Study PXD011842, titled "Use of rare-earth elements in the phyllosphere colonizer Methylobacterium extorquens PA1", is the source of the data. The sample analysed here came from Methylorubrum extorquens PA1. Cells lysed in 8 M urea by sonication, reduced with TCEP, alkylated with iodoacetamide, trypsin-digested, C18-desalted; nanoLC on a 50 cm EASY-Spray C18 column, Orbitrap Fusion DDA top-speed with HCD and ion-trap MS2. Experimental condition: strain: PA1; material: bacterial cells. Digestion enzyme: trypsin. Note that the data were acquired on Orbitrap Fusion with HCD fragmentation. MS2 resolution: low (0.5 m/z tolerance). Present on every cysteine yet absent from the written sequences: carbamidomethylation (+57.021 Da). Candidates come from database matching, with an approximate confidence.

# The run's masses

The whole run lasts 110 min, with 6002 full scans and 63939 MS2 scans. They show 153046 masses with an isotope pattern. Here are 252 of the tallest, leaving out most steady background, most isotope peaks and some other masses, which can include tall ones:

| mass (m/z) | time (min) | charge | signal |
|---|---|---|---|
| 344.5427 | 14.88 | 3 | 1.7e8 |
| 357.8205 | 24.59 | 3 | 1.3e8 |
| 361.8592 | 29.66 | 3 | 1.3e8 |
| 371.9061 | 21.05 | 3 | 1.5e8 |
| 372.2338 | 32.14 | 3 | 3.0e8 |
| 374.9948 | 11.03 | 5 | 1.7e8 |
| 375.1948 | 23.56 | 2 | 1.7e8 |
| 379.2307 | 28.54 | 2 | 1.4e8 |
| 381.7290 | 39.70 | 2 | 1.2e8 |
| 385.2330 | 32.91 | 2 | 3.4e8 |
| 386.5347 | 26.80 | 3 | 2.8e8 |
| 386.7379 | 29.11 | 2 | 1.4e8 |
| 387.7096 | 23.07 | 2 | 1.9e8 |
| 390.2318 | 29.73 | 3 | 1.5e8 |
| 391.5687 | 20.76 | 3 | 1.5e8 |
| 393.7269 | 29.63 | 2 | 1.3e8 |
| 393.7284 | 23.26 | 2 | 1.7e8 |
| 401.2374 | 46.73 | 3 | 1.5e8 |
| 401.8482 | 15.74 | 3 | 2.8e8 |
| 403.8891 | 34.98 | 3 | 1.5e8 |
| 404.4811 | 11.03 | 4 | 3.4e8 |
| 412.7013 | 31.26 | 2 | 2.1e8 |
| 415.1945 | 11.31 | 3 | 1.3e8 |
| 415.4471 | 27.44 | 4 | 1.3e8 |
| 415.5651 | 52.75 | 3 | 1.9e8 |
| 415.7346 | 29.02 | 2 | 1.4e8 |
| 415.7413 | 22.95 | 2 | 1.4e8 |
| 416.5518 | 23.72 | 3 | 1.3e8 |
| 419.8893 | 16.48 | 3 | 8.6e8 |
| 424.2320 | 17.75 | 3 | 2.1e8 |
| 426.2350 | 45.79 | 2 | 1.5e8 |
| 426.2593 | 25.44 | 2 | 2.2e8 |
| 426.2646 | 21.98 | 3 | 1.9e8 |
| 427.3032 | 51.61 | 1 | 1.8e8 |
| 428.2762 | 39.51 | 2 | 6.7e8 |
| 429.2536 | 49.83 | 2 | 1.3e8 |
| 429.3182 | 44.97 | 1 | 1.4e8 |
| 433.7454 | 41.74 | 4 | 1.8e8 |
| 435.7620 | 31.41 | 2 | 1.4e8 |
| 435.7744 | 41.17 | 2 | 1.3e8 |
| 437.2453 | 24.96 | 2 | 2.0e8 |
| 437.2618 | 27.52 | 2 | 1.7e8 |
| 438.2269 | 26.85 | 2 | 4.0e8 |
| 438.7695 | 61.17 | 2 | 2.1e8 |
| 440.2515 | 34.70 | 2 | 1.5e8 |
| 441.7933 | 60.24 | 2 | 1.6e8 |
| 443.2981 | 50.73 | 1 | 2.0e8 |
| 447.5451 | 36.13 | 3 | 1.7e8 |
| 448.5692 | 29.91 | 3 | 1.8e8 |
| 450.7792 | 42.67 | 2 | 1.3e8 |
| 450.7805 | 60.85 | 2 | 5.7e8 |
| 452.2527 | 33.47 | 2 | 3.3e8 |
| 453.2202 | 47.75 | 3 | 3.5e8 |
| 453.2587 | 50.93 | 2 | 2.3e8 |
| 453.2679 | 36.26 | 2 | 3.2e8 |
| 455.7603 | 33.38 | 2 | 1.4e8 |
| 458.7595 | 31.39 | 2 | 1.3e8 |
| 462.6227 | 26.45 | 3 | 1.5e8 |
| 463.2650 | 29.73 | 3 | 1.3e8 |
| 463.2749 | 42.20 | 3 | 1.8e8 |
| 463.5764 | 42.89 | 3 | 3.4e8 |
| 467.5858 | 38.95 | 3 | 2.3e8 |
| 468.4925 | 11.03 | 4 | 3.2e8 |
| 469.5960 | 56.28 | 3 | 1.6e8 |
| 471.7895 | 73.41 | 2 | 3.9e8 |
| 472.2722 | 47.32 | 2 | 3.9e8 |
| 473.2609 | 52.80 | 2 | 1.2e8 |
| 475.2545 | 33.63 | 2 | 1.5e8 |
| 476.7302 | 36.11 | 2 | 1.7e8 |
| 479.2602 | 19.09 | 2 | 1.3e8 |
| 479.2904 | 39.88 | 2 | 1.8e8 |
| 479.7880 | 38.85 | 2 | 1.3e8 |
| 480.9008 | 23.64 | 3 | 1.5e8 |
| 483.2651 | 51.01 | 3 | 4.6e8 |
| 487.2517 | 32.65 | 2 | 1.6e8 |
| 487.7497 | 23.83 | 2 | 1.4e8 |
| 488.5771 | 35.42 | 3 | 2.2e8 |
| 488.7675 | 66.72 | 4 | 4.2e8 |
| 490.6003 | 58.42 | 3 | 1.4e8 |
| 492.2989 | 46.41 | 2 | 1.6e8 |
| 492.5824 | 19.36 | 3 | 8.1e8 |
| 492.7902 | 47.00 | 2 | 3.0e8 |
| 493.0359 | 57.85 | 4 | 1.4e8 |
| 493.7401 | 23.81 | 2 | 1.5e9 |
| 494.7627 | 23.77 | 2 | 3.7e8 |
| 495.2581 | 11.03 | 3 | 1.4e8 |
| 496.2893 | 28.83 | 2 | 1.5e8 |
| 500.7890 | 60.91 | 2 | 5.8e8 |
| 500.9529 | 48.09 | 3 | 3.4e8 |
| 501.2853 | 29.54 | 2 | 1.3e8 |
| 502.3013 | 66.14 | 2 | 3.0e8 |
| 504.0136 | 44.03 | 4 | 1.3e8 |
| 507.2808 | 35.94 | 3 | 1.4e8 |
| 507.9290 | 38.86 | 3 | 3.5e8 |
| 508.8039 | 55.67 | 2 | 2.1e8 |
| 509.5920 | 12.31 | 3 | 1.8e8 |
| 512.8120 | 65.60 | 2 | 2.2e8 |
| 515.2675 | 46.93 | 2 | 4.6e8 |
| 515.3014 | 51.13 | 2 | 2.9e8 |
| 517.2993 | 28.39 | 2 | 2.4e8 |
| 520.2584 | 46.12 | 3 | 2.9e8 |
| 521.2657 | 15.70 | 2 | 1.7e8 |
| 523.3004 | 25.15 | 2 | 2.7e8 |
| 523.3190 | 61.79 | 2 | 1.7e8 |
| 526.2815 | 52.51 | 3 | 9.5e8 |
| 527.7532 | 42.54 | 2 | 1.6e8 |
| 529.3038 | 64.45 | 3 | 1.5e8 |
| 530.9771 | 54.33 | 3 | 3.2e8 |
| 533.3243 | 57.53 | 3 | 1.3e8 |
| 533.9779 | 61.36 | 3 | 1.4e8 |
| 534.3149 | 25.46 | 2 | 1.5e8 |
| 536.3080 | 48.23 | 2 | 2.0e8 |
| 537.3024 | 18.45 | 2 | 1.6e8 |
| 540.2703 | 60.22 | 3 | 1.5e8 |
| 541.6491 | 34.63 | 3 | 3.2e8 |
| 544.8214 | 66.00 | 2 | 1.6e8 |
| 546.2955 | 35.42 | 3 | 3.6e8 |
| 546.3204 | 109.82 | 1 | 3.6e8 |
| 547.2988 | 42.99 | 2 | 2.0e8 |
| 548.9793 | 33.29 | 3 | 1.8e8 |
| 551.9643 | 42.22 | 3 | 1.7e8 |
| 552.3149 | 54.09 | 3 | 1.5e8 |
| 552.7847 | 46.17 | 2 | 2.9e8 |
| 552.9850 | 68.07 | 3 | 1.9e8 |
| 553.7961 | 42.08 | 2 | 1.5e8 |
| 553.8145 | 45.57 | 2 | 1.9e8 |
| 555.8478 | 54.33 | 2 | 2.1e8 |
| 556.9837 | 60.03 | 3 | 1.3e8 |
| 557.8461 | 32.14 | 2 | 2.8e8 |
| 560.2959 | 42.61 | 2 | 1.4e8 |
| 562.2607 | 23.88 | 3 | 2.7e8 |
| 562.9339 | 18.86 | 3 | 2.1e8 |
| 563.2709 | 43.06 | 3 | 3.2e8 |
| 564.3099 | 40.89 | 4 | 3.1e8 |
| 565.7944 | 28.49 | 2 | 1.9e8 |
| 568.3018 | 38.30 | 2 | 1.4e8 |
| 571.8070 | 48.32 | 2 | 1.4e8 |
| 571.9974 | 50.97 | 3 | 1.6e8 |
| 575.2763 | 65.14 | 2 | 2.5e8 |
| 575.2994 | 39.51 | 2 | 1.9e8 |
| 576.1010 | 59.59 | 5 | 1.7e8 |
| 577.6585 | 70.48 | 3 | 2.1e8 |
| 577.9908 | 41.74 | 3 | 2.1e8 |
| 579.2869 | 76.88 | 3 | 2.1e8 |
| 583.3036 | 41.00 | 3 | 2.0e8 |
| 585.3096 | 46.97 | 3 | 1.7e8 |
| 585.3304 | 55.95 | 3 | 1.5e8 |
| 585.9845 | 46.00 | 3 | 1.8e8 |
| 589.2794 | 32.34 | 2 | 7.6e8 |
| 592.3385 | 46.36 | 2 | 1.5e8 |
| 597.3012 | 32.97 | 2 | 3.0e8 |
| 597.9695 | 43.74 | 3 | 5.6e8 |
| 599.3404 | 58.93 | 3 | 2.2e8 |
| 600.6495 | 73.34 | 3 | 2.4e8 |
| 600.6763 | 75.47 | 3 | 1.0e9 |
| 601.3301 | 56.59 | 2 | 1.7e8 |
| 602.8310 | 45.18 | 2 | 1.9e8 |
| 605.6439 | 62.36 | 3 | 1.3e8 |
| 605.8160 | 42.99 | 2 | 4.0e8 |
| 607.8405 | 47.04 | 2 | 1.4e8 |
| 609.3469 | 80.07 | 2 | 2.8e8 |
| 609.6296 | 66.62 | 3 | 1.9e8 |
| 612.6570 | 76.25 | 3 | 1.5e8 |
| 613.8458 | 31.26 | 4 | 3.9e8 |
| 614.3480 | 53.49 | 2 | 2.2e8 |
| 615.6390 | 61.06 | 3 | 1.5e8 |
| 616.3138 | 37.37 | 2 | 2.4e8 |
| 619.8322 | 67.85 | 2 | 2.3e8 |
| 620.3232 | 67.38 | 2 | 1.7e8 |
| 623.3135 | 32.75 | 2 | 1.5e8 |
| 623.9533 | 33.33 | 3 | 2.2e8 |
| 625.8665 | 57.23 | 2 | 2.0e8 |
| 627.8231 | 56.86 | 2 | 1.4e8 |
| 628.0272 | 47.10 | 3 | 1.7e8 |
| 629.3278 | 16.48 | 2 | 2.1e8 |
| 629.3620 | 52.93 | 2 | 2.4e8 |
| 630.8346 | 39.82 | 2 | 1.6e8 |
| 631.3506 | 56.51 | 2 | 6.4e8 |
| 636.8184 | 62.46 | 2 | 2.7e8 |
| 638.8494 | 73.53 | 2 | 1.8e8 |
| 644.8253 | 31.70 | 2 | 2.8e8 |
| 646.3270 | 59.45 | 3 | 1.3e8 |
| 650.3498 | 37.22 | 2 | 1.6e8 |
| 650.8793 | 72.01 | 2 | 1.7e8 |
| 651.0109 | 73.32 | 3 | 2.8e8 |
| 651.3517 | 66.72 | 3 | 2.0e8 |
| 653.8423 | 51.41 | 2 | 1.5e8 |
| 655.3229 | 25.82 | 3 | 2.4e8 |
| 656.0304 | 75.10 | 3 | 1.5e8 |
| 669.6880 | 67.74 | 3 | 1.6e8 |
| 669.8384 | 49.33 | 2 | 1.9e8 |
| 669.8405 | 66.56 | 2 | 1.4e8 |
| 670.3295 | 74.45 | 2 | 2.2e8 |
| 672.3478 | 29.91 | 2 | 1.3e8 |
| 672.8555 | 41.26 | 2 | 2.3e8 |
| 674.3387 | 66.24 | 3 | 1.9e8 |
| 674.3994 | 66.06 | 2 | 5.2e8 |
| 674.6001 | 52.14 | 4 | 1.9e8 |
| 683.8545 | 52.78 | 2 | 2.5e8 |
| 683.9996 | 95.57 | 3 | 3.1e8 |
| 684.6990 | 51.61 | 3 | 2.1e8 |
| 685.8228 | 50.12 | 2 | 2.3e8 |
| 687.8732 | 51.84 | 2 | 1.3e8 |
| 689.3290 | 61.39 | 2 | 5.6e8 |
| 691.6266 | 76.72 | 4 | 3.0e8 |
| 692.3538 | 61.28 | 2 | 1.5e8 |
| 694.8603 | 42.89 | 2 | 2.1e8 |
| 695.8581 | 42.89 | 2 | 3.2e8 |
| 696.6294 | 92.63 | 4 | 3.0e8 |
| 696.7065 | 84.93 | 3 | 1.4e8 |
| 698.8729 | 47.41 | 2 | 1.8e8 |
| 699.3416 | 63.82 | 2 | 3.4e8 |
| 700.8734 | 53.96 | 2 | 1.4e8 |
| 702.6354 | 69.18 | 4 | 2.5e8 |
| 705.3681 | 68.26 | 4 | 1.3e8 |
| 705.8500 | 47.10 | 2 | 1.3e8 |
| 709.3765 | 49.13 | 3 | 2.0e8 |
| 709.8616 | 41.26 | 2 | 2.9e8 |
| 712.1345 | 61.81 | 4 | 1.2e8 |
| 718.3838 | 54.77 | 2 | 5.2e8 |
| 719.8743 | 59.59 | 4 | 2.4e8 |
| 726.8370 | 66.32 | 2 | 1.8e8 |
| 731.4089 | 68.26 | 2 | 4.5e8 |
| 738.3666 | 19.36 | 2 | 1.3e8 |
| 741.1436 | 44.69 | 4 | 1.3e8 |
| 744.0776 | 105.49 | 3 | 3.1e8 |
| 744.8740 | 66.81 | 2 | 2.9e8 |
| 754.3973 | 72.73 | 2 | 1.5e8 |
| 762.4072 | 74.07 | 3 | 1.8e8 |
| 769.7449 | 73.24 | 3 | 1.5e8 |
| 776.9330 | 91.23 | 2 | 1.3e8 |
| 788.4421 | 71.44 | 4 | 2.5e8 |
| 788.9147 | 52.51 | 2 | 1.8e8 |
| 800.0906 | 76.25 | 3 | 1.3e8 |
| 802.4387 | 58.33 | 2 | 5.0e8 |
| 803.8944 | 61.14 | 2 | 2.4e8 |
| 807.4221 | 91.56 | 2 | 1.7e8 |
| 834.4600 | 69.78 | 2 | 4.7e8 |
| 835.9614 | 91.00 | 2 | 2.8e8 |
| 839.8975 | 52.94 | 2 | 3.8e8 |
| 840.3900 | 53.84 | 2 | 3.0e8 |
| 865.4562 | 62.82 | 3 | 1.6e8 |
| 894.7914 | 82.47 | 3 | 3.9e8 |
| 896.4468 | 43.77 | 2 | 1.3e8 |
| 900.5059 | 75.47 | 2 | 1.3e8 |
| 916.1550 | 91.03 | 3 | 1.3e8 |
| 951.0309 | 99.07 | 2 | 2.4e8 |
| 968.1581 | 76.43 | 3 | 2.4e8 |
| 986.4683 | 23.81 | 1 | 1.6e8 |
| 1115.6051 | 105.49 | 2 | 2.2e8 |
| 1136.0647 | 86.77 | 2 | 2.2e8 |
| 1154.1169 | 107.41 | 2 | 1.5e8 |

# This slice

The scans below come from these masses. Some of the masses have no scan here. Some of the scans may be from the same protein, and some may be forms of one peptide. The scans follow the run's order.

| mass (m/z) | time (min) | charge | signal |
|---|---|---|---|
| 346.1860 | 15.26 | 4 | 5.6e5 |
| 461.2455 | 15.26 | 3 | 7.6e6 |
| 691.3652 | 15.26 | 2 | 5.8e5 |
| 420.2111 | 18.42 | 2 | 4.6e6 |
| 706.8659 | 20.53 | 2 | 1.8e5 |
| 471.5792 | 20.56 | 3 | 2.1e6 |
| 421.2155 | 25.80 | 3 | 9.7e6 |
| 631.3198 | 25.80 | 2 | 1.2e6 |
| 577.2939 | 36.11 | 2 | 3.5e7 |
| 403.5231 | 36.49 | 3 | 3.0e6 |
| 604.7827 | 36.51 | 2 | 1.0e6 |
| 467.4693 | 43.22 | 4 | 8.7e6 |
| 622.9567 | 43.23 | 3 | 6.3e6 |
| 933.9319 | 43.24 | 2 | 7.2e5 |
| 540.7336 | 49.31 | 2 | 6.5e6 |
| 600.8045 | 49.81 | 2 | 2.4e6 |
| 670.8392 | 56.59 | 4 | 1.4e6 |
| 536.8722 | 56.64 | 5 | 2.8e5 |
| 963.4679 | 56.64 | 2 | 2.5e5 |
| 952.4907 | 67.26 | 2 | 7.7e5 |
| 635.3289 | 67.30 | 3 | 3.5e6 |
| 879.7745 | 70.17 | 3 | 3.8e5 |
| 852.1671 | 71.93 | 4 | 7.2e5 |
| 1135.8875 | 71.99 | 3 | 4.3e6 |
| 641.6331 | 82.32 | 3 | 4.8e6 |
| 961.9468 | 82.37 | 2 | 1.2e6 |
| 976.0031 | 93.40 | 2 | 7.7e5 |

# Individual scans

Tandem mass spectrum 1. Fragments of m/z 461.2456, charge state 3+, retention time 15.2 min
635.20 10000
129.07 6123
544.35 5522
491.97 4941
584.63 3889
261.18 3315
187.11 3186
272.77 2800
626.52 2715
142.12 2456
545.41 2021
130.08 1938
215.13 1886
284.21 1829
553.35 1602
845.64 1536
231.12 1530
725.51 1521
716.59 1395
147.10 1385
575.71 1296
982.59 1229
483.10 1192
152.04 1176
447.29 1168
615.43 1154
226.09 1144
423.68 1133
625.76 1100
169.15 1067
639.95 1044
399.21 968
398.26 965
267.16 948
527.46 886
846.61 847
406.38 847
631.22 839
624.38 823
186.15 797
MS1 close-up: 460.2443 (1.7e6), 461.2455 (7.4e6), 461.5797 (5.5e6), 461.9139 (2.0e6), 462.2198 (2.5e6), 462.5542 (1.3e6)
Putative peptide: LTGKHETAPWNK, 0.99
Protein: Glutamine synthetase (BK022_12005, A0A1S1P797, Methylorubrum extorquens)
Marked peaks: 147.10 (y1); 261.18 (y2); 447.29 (y3); 544.35 (y4); 272.77 (y4^2); 615.43 (y5); 716.59 (y6); 845.64 (y7); 982.59 (y8); 491.97 (y8^2); 584.63 (y10^2); 635.20 (y11^2); 215.13 (b2); 129.07 (y1-H2O); 187.11 (a2); 423.68 (y7^2 or y11^3); 545.41 (y4 M+1); 846.61 (y7 M+1)

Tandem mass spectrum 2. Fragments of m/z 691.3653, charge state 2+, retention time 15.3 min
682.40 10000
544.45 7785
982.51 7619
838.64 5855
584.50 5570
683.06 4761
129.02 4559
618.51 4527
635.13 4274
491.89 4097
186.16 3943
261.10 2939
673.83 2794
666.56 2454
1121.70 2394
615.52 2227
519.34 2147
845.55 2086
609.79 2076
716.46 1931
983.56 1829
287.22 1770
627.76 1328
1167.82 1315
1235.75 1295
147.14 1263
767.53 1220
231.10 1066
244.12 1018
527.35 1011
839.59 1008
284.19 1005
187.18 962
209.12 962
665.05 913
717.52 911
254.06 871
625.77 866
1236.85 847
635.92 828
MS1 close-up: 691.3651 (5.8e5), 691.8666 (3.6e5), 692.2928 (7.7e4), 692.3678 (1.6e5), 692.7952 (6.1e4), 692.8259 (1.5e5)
The same neutral mass as scan 1, at another charge and at about the same time. Recurring here: that scan's y4, y5, y6, y7, y8, y8^2, y10^2 and y11^2.
Putative peptide: LTGKHETAPWNK, 0.99
Protein: Glutamine synthetase (BK022_12005, A0A1S1P797, Methylorubrum extorquens)
Marked peaks: 147.14 (y1); 261.10 (y2); 544.45 (y4); 615.52 (y5); 716.46 (y6); 845.55 (y7); 982.51 (y8); 491.89 (y8^2); 1167.82 (y10); 584.50 (y10^2); 635.13 (y11^2); 666.56 (b6); 767.53 (b7); 838.64 (b8); 1121.70 (b10); 1235.75 (b11); 618.51 (b11^2); 527.35 (y4-NH3); 519.34 (b5-H2O); 244.12 (a3 or y2-NH3); 682.40 (prec-H2O^2); 717.52 (y6 M+1); 839.59 (b8 M+1); 983.56 (y8 M+1); 1236.85 (b11 M+1)

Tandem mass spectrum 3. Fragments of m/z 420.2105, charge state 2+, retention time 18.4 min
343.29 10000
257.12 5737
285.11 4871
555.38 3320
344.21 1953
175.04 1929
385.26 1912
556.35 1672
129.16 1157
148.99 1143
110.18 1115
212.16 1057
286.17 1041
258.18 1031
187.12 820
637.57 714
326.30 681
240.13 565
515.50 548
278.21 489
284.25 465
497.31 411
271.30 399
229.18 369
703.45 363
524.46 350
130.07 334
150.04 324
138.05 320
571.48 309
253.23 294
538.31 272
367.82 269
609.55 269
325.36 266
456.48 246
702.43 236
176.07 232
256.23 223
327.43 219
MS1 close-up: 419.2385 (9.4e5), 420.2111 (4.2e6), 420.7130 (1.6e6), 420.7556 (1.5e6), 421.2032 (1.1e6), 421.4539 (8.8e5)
Putative peptide: HFPDPAR, 0.99
Protein: Glutamine synthetase (BK022_12005, A0A1S1P797, Methylorubrum extorquens)
Marked peaks: 175.04 (y1); 343.29 (y3); 555.38 (y5); 278.21 (y5^2); 702.43 (y6); 285.11 (b2); 497.31 (b4); 229.18 (y2-NH3); 325.36 (y3-H2O); 326.30 (y3-NH3); 538.31 (y5-NH3); 257.12 (a2)

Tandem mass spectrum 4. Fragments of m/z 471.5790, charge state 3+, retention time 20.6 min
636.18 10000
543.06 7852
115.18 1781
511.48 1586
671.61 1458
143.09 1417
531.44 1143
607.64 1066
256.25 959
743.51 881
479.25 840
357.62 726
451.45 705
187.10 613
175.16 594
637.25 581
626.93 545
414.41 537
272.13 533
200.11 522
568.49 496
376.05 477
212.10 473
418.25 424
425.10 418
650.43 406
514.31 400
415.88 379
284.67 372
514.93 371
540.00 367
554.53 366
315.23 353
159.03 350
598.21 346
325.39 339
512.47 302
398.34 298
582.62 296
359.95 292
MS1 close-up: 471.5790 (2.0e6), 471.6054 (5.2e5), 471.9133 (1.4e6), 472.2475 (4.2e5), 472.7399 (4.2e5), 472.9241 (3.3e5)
Putative peptide: AAGEGAGRPDIATAR, 0.99
Protein: Rhomboid family intramembrane serine protease (BK022_20955, A0A1S1P5J6, Methylorubrum extorquens)
Marked peaks: 175.16 (y1); 418.25 (y4); 531.44 (y5); 743.51 (y7); 479.25 (y9^2); 543.06 (y11^2); 607.64 (y12^2); 636.18 (y13^2); 671.61 (y14^2); 143.09 (b2); 200.11 (b3); 115.18 (a2)

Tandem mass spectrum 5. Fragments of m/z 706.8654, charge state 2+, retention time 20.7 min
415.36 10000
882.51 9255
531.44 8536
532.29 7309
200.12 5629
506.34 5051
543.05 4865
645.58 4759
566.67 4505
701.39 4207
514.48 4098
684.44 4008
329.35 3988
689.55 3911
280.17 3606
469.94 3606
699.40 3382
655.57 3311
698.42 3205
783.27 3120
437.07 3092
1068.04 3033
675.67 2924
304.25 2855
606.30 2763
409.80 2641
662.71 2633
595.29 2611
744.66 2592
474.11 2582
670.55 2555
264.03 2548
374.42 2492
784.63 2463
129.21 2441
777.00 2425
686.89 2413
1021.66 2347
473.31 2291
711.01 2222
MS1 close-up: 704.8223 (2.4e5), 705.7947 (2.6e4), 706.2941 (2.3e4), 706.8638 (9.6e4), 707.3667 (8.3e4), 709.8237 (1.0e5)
The same neutral mass as scan 4, at another charge and at about the same time. The peaks in common include that scan's b3, y5 and y11^2.
Putative peptide: AAGEGAGRPDIATAR, 0.90
Protein: Rhomboid family intramembrane serine protease (BK022_20955, A0A1S1P5J6, Methylorubrum extorquens)
Marked peaks: 531.44 (y5); 543.05 (y11^2); 200.12 (b3); 329.35 (b4); 670.55 (b8); 882.51 (b10); 662.71 (y14-H2O^2); 514.48 (y10^2 or b7)

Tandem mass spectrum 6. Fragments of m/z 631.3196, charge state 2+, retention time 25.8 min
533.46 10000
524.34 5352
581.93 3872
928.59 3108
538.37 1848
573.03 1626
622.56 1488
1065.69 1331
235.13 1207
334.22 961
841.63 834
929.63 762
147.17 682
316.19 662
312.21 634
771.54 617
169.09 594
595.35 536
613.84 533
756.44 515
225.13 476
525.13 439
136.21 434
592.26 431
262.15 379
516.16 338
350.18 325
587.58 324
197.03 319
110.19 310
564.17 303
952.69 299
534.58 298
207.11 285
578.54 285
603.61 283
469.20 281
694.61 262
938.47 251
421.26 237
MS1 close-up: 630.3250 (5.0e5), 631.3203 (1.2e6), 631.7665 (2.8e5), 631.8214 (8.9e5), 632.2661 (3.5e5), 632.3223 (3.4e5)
Putative peptide: VPHSFVNNGYK, 0.99
Protein: Glutamine synthetase (BK022_12005, A0A1S1P797, Methylorubrum extorquens)
Marked peaks: 147.17 (y1); 595.35 (y5); 694.61 (y6); 841.63 (y7); 928.59 (y8); 1065.69 (y9); 533.46 (y9^2); 581.93 (y10^2); 197.03 (b2); 334.22 (b3); 421.26 (b4); 952.69 (b9); 350.18 (y3-NH3); 524.34 (y9-H2O^2); 573.03 (y10-H2O^2); 316.19 (b3-H2O); 169.09 (a2); 622.56 (prec-H2O^2); 110.19 (immonium H); 136.21 (immonium Y); 929.63 (y8 M+1)

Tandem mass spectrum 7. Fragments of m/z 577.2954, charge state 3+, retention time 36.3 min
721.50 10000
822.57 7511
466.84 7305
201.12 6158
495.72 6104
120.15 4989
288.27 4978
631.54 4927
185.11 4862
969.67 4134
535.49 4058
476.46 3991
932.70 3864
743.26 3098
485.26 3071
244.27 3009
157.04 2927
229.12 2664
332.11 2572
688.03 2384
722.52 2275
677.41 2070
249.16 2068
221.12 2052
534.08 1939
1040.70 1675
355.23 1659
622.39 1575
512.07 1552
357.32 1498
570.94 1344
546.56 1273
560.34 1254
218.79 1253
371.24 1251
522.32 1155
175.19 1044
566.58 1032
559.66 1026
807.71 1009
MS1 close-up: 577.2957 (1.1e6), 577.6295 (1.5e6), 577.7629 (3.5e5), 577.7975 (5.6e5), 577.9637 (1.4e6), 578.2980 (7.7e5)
Putative peptide: LLKDCPAGDAQCLLR, 0.50
Protein: DUF2380 domain-containing protein (BK022_01815, A0A1S1PA86, Methylorubrum extorquens), if the peptide is right
Marked peaks: 175.19 (y1); 288.27 (y2); 201.12 (y3^2); 932.70 (y8); 466.84 (y8^2); 355.23 (b3); 157.04 (y1-H2O)

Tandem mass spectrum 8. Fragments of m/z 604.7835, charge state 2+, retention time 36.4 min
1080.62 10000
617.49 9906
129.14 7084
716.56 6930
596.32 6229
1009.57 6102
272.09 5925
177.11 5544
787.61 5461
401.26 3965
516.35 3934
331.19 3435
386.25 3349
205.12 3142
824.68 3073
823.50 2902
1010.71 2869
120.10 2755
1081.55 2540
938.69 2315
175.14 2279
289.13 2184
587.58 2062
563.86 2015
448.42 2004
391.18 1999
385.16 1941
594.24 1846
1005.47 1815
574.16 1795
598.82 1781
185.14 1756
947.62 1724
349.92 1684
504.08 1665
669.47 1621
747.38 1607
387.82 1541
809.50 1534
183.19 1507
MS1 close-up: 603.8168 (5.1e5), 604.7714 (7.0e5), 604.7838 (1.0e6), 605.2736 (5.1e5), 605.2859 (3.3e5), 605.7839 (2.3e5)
Putative peptide: KAADEMWMAR, 0.99
Protein: Glutamine synthetase (BK022_12005, A0A1S1P797, Methylorubrum extorquens)
Marked peaks: 175.14 (y1); 823.50 (y6); 938.69 (y7); 1009.57 (y8); 1080.62 (y9); 386.25 (b4); 183.19 (b2-NH3); 1010.71 (y8 M+1); 1081.55 (y9 M+1)

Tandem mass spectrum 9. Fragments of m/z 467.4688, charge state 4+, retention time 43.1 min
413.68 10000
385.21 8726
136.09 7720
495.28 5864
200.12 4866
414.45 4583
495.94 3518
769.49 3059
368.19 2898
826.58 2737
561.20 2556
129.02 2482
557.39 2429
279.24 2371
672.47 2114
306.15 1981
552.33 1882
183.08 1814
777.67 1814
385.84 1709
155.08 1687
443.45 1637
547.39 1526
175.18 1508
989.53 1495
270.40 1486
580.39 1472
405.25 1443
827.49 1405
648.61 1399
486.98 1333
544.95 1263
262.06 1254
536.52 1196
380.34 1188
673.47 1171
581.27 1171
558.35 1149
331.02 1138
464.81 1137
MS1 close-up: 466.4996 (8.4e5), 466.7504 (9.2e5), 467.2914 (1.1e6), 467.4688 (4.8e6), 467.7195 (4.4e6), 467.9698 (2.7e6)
Putative peptide: NLDDHIAVYGPDNHMR, 0.99
Protein: Glutamine synthetase (BK022_12005, A0A1S1P797, Methylorubrum extorquens)
Marked peaks: 175.18 (y1); 306.15 (y2); 443.45 (y3); 557.39 (y4); 279.24 (y4^2); 672.47 (y5); 769.49 (y6); 385.21 (y6^2); 826.58 (y7); 413.68 (y7^2); 989.53 (y8); 495.28 (y8^2); 544.95 (y9^2); 580.39 (y10^2); 200.12 (a2); 136.09 (immonium Y); 558.35 (y4 M+1); 673.47 (y5 M+1); 827.49 (y7 M+1)

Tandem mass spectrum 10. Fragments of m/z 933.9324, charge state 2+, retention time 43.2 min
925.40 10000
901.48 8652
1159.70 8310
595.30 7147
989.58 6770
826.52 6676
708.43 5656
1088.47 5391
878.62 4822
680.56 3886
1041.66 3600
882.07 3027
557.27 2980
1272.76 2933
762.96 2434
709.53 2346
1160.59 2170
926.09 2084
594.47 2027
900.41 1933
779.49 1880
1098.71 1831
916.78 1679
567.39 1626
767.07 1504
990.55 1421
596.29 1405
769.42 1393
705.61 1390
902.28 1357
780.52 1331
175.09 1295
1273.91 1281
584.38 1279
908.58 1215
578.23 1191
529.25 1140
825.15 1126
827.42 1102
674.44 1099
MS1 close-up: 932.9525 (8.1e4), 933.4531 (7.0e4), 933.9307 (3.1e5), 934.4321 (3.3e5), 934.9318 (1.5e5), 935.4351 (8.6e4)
Same neutral mass as scan 9, in a different charge state and at about the same time. The peaks in common include that scan's y4, y6, y7 and y8.
Putative peptide: NLDDHIAVYGPDNHMR, 0.99
Protein: Glutamine synthetase (BK022_12005, A0A1S1P797, Methylorubrum extorquens)
Marked peaks: 557.27 (y4); 769.42 (y6); 826.52 (y7); 989.58 (y8); 1088.47 (y9); 1159.70 (y10); 1272.76 (y11); 705.61 (y12^2); 762.96 (y13^2); 595.30 (b5); 708.43 (b6); 779.49 (b7); 878.62 (b8); 1041.66 (b9); 1098.71 (b10); 578.23 (b5-NH3); 567.39 (a5); 680.56 (a6); 925.40 (prec-H2O^2); 596.29 (b5 M+1); 709.53 (b6 M+1); 827.42 (y7 M+1); 990.55 (y8 M+1); 1160.59 (y10 M+1); 1273.91 (y11 M+1)

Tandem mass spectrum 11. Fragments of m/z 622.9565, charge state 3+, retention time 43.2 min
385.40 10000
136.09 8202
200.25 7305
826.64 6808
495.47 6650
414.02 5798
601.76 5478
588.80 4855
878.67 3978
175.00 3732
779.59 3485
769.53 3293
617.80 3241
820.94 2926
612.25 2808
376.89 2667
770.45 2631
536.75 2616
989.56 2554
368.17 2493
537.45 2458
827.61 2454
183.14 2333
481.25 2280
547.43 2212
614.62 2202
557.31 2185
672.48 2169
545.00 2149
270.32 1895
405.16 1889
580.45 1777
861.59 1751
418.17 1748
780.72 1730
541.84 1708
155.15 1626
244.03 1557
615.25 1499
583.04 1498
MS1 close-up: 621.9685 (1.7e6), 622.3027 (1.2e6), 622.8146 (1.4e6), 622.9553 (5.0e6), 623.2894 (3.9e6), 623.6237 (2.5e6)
The same neutral mass as scan 9, in a different charge state and at about the same time. Shared peaks include that scan's y6, y6^2, y7, y7^2, y8, y8^2, y9^2 and y10^2.
Putative peptide: NLDDHIAVYGPDNHMR, 0.99
Protein: Glutamine synthetase (BK022_12005, A0A1S1P797, Methylorubrum extorquens)
Marked peaks: 175.00 (y1); 557.31 (y4); 672.48 (y5); 769.53 (y6); 385.40 (y6^2); 826.64 (y7); 414.02 (y7^2); 989.56 (y8); 495.47 (y8^2); 545.00 (y9^2); 580.45 (y10^2); 547.43 (y14^3); 779.59 (b7); 878.67 (b8); 200.25 (a2); 136.09 (immonium Y); 780.72 (b7 M+1); 827.61 (y7 M+1)

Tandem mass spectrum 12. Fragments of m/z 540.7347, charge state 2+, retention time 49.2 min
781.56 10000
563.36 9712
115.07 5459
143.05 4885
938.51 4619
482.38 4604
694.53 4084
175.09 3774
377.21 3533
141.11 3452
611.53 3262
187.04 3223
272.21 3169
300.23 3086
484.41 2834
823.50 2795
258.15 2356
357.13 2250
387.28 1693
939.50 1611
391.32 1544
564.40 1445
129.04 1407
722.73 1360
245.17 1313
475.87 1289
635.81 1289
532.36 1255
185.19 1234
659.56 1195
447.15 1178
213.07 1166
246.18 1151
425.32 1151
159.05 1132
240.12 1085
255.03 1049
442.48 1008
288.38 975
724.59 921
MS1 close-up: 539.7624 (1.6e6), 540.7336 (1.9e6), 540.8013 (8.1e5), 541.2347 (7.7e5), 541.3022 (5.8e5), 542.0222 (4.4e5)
Compared with scan 8, this peptide measures about 128.10 Da lighter. Shared peaks include scan 8's y1, y6 and y7. Shifted by that mass: that scan's b4 to 258.15 (b3 here).
Putative peptide: AADEMWMAR, 0.99
Protein: Glutamine synthetase (BK022_12005, A0A1S1P797, Methylorubrum extorquens)
Marked peaks: 175.09 (y1); 377.21 (y3); 563.36 (y4); 694.53 (y5); 823.50 (y6); 938.51 (y7); 143.05 (b2); 258.15 (b3); 387.28 (b4); 240.12 (b3-H2O); 115.07 (a2); 159.05 (immonium W); 564.40 (y4 M+1); 939.50 (y7 M+1)

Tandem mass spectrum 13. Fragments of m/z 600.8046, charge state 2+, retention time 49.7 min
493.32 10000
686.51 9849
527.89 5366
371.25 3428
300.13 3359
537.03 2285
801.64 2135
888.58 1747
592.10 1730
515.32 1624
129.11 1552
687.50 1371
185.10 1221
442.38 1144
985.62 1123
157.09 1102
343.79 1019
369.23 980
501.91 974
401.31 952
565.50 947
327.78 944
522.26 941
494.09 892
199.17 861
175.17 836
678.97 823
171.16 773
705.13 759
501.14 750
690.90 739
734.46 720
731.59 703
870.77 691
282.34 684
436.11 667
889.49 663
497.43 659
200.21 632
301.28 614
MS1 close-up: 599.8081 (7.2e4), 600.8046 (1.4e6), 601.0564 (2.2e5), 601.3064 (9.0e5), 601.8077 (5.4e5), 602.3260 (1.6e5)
Putative peptide: AGSPSDPFAPVR, 0.99
Protein: LUD domain-containing protein (KEC54_14755, A0AAX3W8V6, Methylorubrum extorquens)
Marked peaks: 175.17 (y1); 371.25 (y3); 442.38 (y4); 686.51 (y6); 343.79 (y6^2); 801.64 (y7); 401.31 (y7^2); 888.58 (y8); 985.62 (y9); 493.32 (y9^2); 537.03 (y10^2); 565.50 (y11^2); 129.11 (b2); 515.32 (b6); 527.89 (y10-H2O^2); 199.17 (b3-NH3); 497.43 (b6-H2O); 592.10 (prec-H2O^2); 687.50 (y6 M+1); 889.49 (y8 M+1)

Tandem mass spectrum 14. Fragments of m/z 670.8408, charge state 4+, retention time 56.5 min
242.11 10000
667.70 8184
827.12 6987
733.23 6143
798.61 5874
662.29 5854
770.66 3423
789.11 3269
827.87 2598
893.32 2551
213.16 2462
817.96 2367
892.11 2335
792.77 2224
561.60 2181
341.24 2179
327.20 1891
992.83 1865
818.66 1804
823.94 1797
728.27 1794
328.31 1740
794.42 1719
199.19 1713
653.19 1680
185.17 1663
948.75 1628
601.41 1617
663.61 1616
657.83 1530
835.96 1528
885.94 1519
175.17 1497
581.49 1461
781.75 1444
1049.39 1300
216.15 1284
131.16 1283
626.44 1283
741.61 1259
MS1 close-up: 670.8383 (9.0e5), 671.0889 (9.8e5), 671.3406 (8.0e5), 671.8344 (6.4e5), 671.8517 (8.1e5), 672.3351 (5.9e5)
Putative peptide: TNGVLVLCEVMMPDGKTPHPSNKR, 0.90
Protein: Glutamine synthetase (BK022_12005, A0A1S1P797, Methylorubrum extorquens)
Marked peaks: 175.17 (y1); 601.41 (y5); 561.60 (y10^2); 667.70 (y12^2); 733.23 (y13^2); 798.61 (y14^2); 992.83 (y17^2); 662.29 (y17^3); 1049.39 (y18^2); 770.66 (y20^3); 216.15 (b2)

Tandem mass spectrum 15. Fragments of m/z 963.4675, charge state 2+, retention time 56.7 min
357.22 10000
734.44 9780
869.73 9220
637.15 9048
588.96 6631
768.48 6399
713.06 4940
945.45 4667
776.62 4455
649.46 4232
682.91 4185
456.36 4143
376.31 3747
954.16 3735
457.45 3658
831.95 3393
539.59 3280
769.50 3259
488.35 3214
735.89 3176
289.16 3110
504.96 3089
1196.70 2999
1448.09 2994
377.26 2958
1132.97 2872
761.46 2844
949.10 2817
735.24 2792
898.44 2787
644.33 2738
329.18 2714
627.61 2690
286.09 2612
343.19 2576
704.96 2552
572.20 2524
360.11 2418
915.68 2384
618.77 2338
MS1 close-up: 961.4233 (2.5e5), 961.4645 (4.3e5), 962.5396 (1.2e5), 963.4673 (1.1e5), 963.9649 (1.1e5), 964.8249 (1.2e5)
Putative peptide: none found

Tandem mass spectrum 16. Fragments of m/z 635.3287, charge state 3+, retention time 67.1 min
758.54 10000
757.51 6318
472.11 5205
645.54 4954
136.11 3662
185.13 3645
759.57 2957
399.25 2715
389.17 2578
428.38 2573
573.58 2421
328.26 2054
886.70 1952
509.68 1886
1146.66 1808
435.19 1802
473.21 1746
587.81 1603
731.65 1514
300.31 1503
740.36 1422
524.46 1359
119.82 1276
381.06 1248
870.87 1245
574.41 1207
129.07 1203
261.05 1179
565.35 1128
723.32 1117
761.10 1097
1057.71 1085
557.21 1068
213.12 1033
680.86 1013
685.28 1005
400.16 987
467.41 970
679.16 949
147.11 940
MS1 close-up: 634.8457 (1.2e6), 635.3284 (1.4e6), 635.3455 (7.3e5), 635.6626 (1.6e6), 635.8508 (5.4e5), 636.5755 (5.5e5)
Putative peptide: RPNSMGDPYQIASQVLK, 0.90
Protein: Glutamine synthetase (BK022_12005, A0A1S1P797, Methylorubrum extorquens)
Marked peaks: 147.11 (y1); 645.54 (y6); 886.70 (y8); 428.38 (b8^2); 509.68 (b9^2); 1146.66 (b10); 740.36 (b7-H2O); 758.54 (y7 or b7); 136.11 (immonium Y)

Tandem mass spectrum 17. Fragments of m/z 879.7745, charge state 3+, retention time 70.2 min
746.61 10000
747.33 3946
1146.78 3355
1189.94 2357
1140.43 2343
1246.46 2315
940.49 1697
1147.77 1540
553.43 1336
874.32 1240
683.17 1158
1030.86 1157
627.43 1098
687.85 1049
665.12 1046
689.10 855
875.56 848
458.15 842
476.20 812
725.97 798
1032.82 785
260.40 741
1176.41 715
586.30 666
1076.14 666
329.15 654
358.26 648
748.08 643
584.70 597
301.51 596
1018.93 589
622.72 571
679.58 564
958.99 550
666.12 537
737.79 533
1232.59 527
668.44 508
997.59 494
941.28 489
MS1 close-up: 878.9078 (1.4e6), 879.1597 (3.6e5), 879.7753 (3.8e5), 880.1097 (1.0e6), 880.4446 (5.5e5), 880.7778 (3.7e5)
Putative peptide: GYLEDRRPNSMGDPYQIASQVLK, 0.90
Protein: Glutamine synthetase (BK022_12005, A0A1S1P797, Methylorubrum extorquens)
Marked peaks: 260.40 (y2); 1146.78 (y10); 1030.86 (y18^2); 687.85 (y18^3); 746.61 (b13^2); 940.49 (b16^2); 665.12 (b17^3); 1076.14 (b19^2); 1140.43 (b20^2); 1189.94 (b21^2); 1246.46 (b22^2); 627.43 (y6-H2O or b16^3); 1147.77 (y10 M+1)

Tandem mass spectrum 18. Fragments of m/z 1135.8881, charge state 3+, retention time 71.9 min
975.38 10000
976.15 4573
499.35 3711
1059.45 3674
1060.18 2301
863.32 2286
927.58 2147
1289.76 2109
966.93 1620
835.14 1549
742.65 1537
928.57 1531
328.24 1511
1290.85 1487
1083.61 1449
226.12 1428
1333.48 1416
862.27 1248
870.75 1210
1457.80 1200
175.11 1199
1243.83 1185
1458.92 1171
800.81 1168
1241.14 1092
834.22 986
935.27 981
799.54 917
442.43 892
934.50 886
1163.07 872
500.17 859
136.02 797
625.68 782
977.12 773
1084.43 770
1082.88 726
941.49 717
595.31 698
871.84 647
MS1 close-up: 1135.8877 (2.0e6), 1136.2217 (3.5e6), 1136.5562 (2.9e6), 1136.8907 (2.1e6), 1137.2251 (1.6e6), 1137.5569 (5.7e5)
Putative peptide: NGRPLGFPETGYPAPQGPYYCGVGASNVGPVAR, 0.90
Protein: Glutamine synthetase (BK022_12005, A0A1S1P797, Methylorubrum extorquens)
Marked peaks: 175.11 (y1); 442.43 (y4); 499.35 (y5); 799.54 (y8); 927.58 (y10); 1083.61 (y12); 1243.83 (y13); 834.22 (y16^2); 975.38 (y19^2); 1059.45 (y21^2); 328.24 (b3); 595.31 (b6); 742.65 (b7); 1289.76 (b12); 1457.80 (b14); 870.75 (b17^2 or y9); 136.02 (immonium Y); 500.17 (y5 M+1); 928.57 (y10 M+1); 1084.43 (y12 M+1); 1290.85 (b12 M+1); 1458.92 (b14 M+1)

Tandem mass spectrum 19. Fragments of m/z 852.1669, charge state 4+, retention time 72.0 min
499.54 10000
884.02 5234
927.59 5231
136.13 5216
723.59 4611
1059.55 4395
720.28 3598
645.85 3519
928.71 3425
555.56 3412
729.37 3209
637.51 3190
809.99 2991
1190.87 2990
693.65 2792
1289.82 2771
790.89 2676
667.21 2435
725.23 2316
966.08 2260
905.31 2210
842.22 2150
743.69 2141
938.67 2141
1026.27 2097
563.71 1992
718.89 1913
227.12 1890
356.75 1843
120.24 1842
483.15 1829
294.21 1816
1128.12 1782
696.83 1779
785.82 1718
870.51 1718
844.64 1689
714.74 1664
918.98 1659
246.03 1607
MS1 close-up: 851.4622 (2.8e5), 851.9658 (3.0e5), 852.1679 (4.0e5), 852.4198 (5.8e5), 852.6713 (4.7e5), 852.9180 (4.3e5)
Same neutral mass as scan 18, at another charge and at about the same time. Shared peaks include scan 18's b12, y5 and y10.
Putative peptide: NGRPLGFPETGYPAPQGPYYCGVGASNVGPVAR, 0.90
Protein: Glutamine synthetase (BK022_12005, A0A1S1P797, Methylorubrum extorquens)
Marked peaks: 246.03 (y2); 499.54 (y5); 356.75 (y7^2); 927.59 (y10); 785.82 (y15^2); 1289.82 (b12); 729.37 (b14^2); 842.22 (b16^2); 918.98 (b18^2); 1190.87 (b22^2); 966.08 (y19-H2O^2); 870.51 (y9 or b17^2); 120.24 (immonium F); 136.13 (immonium Y); 928.71 (y10 M+1)

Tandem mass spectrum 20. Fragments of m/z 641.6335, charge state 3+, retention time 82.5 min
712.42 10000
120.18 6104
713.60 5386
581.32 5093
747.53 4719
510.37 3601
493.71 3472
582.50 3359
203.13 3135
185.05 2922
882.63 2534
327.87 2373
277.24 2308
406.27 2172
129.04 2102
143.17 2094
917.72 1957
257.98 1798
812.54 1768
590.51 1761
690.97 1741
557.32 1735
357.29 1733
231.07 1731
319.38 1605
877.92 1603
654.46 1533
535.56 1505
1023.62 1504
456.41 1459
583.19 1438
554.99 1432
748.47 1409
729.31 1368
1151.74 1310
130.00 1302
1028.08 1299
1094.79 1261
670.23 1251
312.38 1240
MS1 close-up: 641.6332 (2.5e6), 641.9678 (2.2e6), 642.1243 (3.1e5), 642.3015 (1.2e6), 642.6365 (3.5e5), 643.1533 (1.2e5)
Putative peptide: ETGGKEYFEAVMASFEK, 0.90
Protein: Glutamine synthetase (BK022_12005, A0A1S1P797, Methylorubrum extorquens)
Marked peaks: 510.37 (y4); 581.32 (y5); 712.42 (y6); 882.63 (y8); 231.07 (b2); 203.13 (a2); 406.27 (y3-NH3 or y7^2); 120.18 (immonium F); 713.60 (y6 M+1)

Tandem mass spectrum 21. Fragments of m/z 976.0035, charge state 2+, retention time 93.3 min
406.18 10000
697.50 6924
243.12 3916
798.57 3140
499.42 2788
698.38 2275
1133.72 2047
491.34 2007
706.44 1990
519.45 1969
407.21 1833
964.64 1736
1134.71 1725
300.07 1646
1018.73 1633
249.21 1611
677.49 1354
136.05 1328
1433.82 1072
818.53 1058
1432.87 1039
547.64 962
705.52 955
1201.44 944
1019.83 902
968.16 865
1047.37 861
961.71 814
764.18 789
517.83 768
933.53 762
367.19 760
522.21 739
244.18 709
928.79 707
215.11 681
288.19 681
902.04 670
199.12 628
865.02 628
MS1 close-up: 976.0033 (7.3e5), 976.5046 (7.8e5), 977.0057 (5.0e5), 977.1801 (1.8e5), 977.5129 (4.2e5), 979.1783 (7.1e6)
Putative peptide: LEYIWLDGYTPTPNLR, 0.99
Protein: Glutamine synthetase (BK022_12005, A0A1S1P797, Methylorubrum extorquens)
Marked peaks: 288.19 (y2); 499.42 (y4); 697.50 (y6); 798.57 (y7); 961.71 (y8); 1018.73 (y9); 1133.72 (y10); 1432.87 (y12); 243.12 (b2); 406.18 (b3); 519.45 (b4); 705.52 (b5); 818.53 (b6); 933.53 (b7); 215.11 (a2); 491.34 (a4); 677.49 (a5); 136.05 (immonium Y); 407.21 (b3 M+1); 698.38 (y6 M+1); 1019.83 (y9 M+1); 1134.71 (y10 M+1); 1433.82 (y12 M+1)

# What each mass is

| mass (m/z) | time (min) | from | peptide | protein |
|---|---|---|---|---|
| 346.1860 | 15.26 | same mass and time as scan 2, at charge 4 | LTGKHETAPWNK | Glutamine synthetase (A0A1S1P797) |
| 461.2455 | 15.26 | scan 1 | LTGKHETAPWNK | Glutamine synthetase (A0A1S1P797) |
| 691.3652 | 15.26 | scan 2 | LTGKHETAPWNK | Glutamine synthetase (A0A1S1P797) |
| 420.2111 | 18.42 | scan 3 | HFPDPAR | Glutamine synthetase (A0A1S1P797) |
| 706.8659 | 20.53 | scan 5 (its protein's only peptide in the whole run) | AAGEGAGRPDIATAR | Rhomboid family intramembrane serine protease (A0A1S1P5J6) (rests on one peptide) |
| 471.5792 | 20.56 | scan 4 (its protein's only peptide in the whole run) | AAGEGAGRPDIATAR | Rhomboid family intramembrane serine protease (A0A1S1P5J6) (rests on one peptide) |
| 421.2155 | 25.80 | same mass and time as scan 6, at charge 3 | VPHSFVNNGYK | Glutamine synthetase (A0A1S1P797) |
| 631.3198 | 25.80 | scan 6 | VPHSFVNNGYK | Glutamine synthetase (A0A1S1P797) |
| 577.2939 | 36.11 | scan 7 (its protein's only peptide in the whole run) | LLKDCPAGDAQCLLR (uncertain) | DUF2380 domain-containing protein (A0A1S1PA86), if the peptide is right (rests on one peptide) |
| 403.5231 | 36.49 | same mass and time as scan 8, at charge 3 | KAADEMWMAR | Glutamine synthetase (A0A1S1P797) |
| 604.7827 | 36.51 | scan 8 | KAADEMWMAR | Glutamine synthetase (A0A1S1P797) |
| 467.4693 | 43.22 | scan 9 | NLDDHIAVYGPDNHMR | Glutamine synthetase (A0A1S1P797) |
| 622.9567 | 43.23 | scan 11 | NLDDHIAVYGPDNHMR | Glutamine synthetase (A0A1S1P797) |
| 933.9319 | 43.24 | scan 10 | NLDDHIAVYGPDNHMR | Glutamine synthetase (A0A1S1P797) |
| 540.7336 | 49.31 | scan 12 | AADEMWMAR | Glutamine synthetase (A0A1S1P797) |
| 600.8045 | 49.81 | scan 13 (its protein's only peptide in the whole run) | AGSPSDPFAPVR | LUD domain-containing protein (A0AAX3W8V6) (rests on one peptide) |
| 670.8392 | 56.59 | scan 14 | TNGVLVLCEVMMPDGKTPHPSNKR | Glutamine synthetase (A0A1S1P797) |
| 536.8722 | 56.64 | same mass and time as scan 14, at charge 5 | TNGVLVLCEVMMPDGKTPHPSNKR | Glutamine synthetase (A0A1S1P797) |
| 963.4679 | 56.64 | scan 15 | unknown | - |
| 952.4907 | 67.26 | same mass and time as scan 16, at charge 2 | RPNSMGDPYQIASQVLK | Glutamine synthetase (A0A1S1P797) |
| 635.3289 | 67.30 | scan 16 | RPNSMGDPYQIASQVLK | Glutamine synthetase (A0A1S1P797) |
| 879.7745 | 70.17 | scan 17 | GYLEDRRPNSMGDPYQIASQVLK | Glutamine synthetase (A0A1S1P797) |
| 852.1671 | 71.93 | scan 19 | NGRPLGFPETGYPAPQGPYYCGVGASNVGPVAR | Glutamine synthetase (A0A1S1P797) |
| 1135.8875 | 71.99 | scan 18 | NGRPLGFPETGYPAPQGPYYCGVGASNVGPVAR | Glutamine synthetase (A0A1S1P797) |
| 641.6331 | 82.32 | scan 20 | ETGGKEYFEAVMASFEK | Glutamine synthetase (A0A1S1P797) |
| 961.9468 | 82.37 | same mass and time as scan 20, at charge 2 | ETGGKEYFEAVMASFEK | Glutamine synthetase (A0A1S1P797) |
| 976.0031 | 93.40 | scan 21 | LEYIWLDGYTPTPNLR | Glutamine synthetase (A0A1S1P797) |

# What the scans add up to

- Scans 1, 2, 3, 6, 8, 9, 10, 11, 12, 14, 16, 17, 18, 19, 20 and 21: 12 peptides of Glutamine synthetase (BK022_12005, A0A1S1P797, Methylorubrum extorquens). These scans cover residues 6-21, 65-95, 117-149, 189-198, 240-284 and 298-331 of its 348 residues.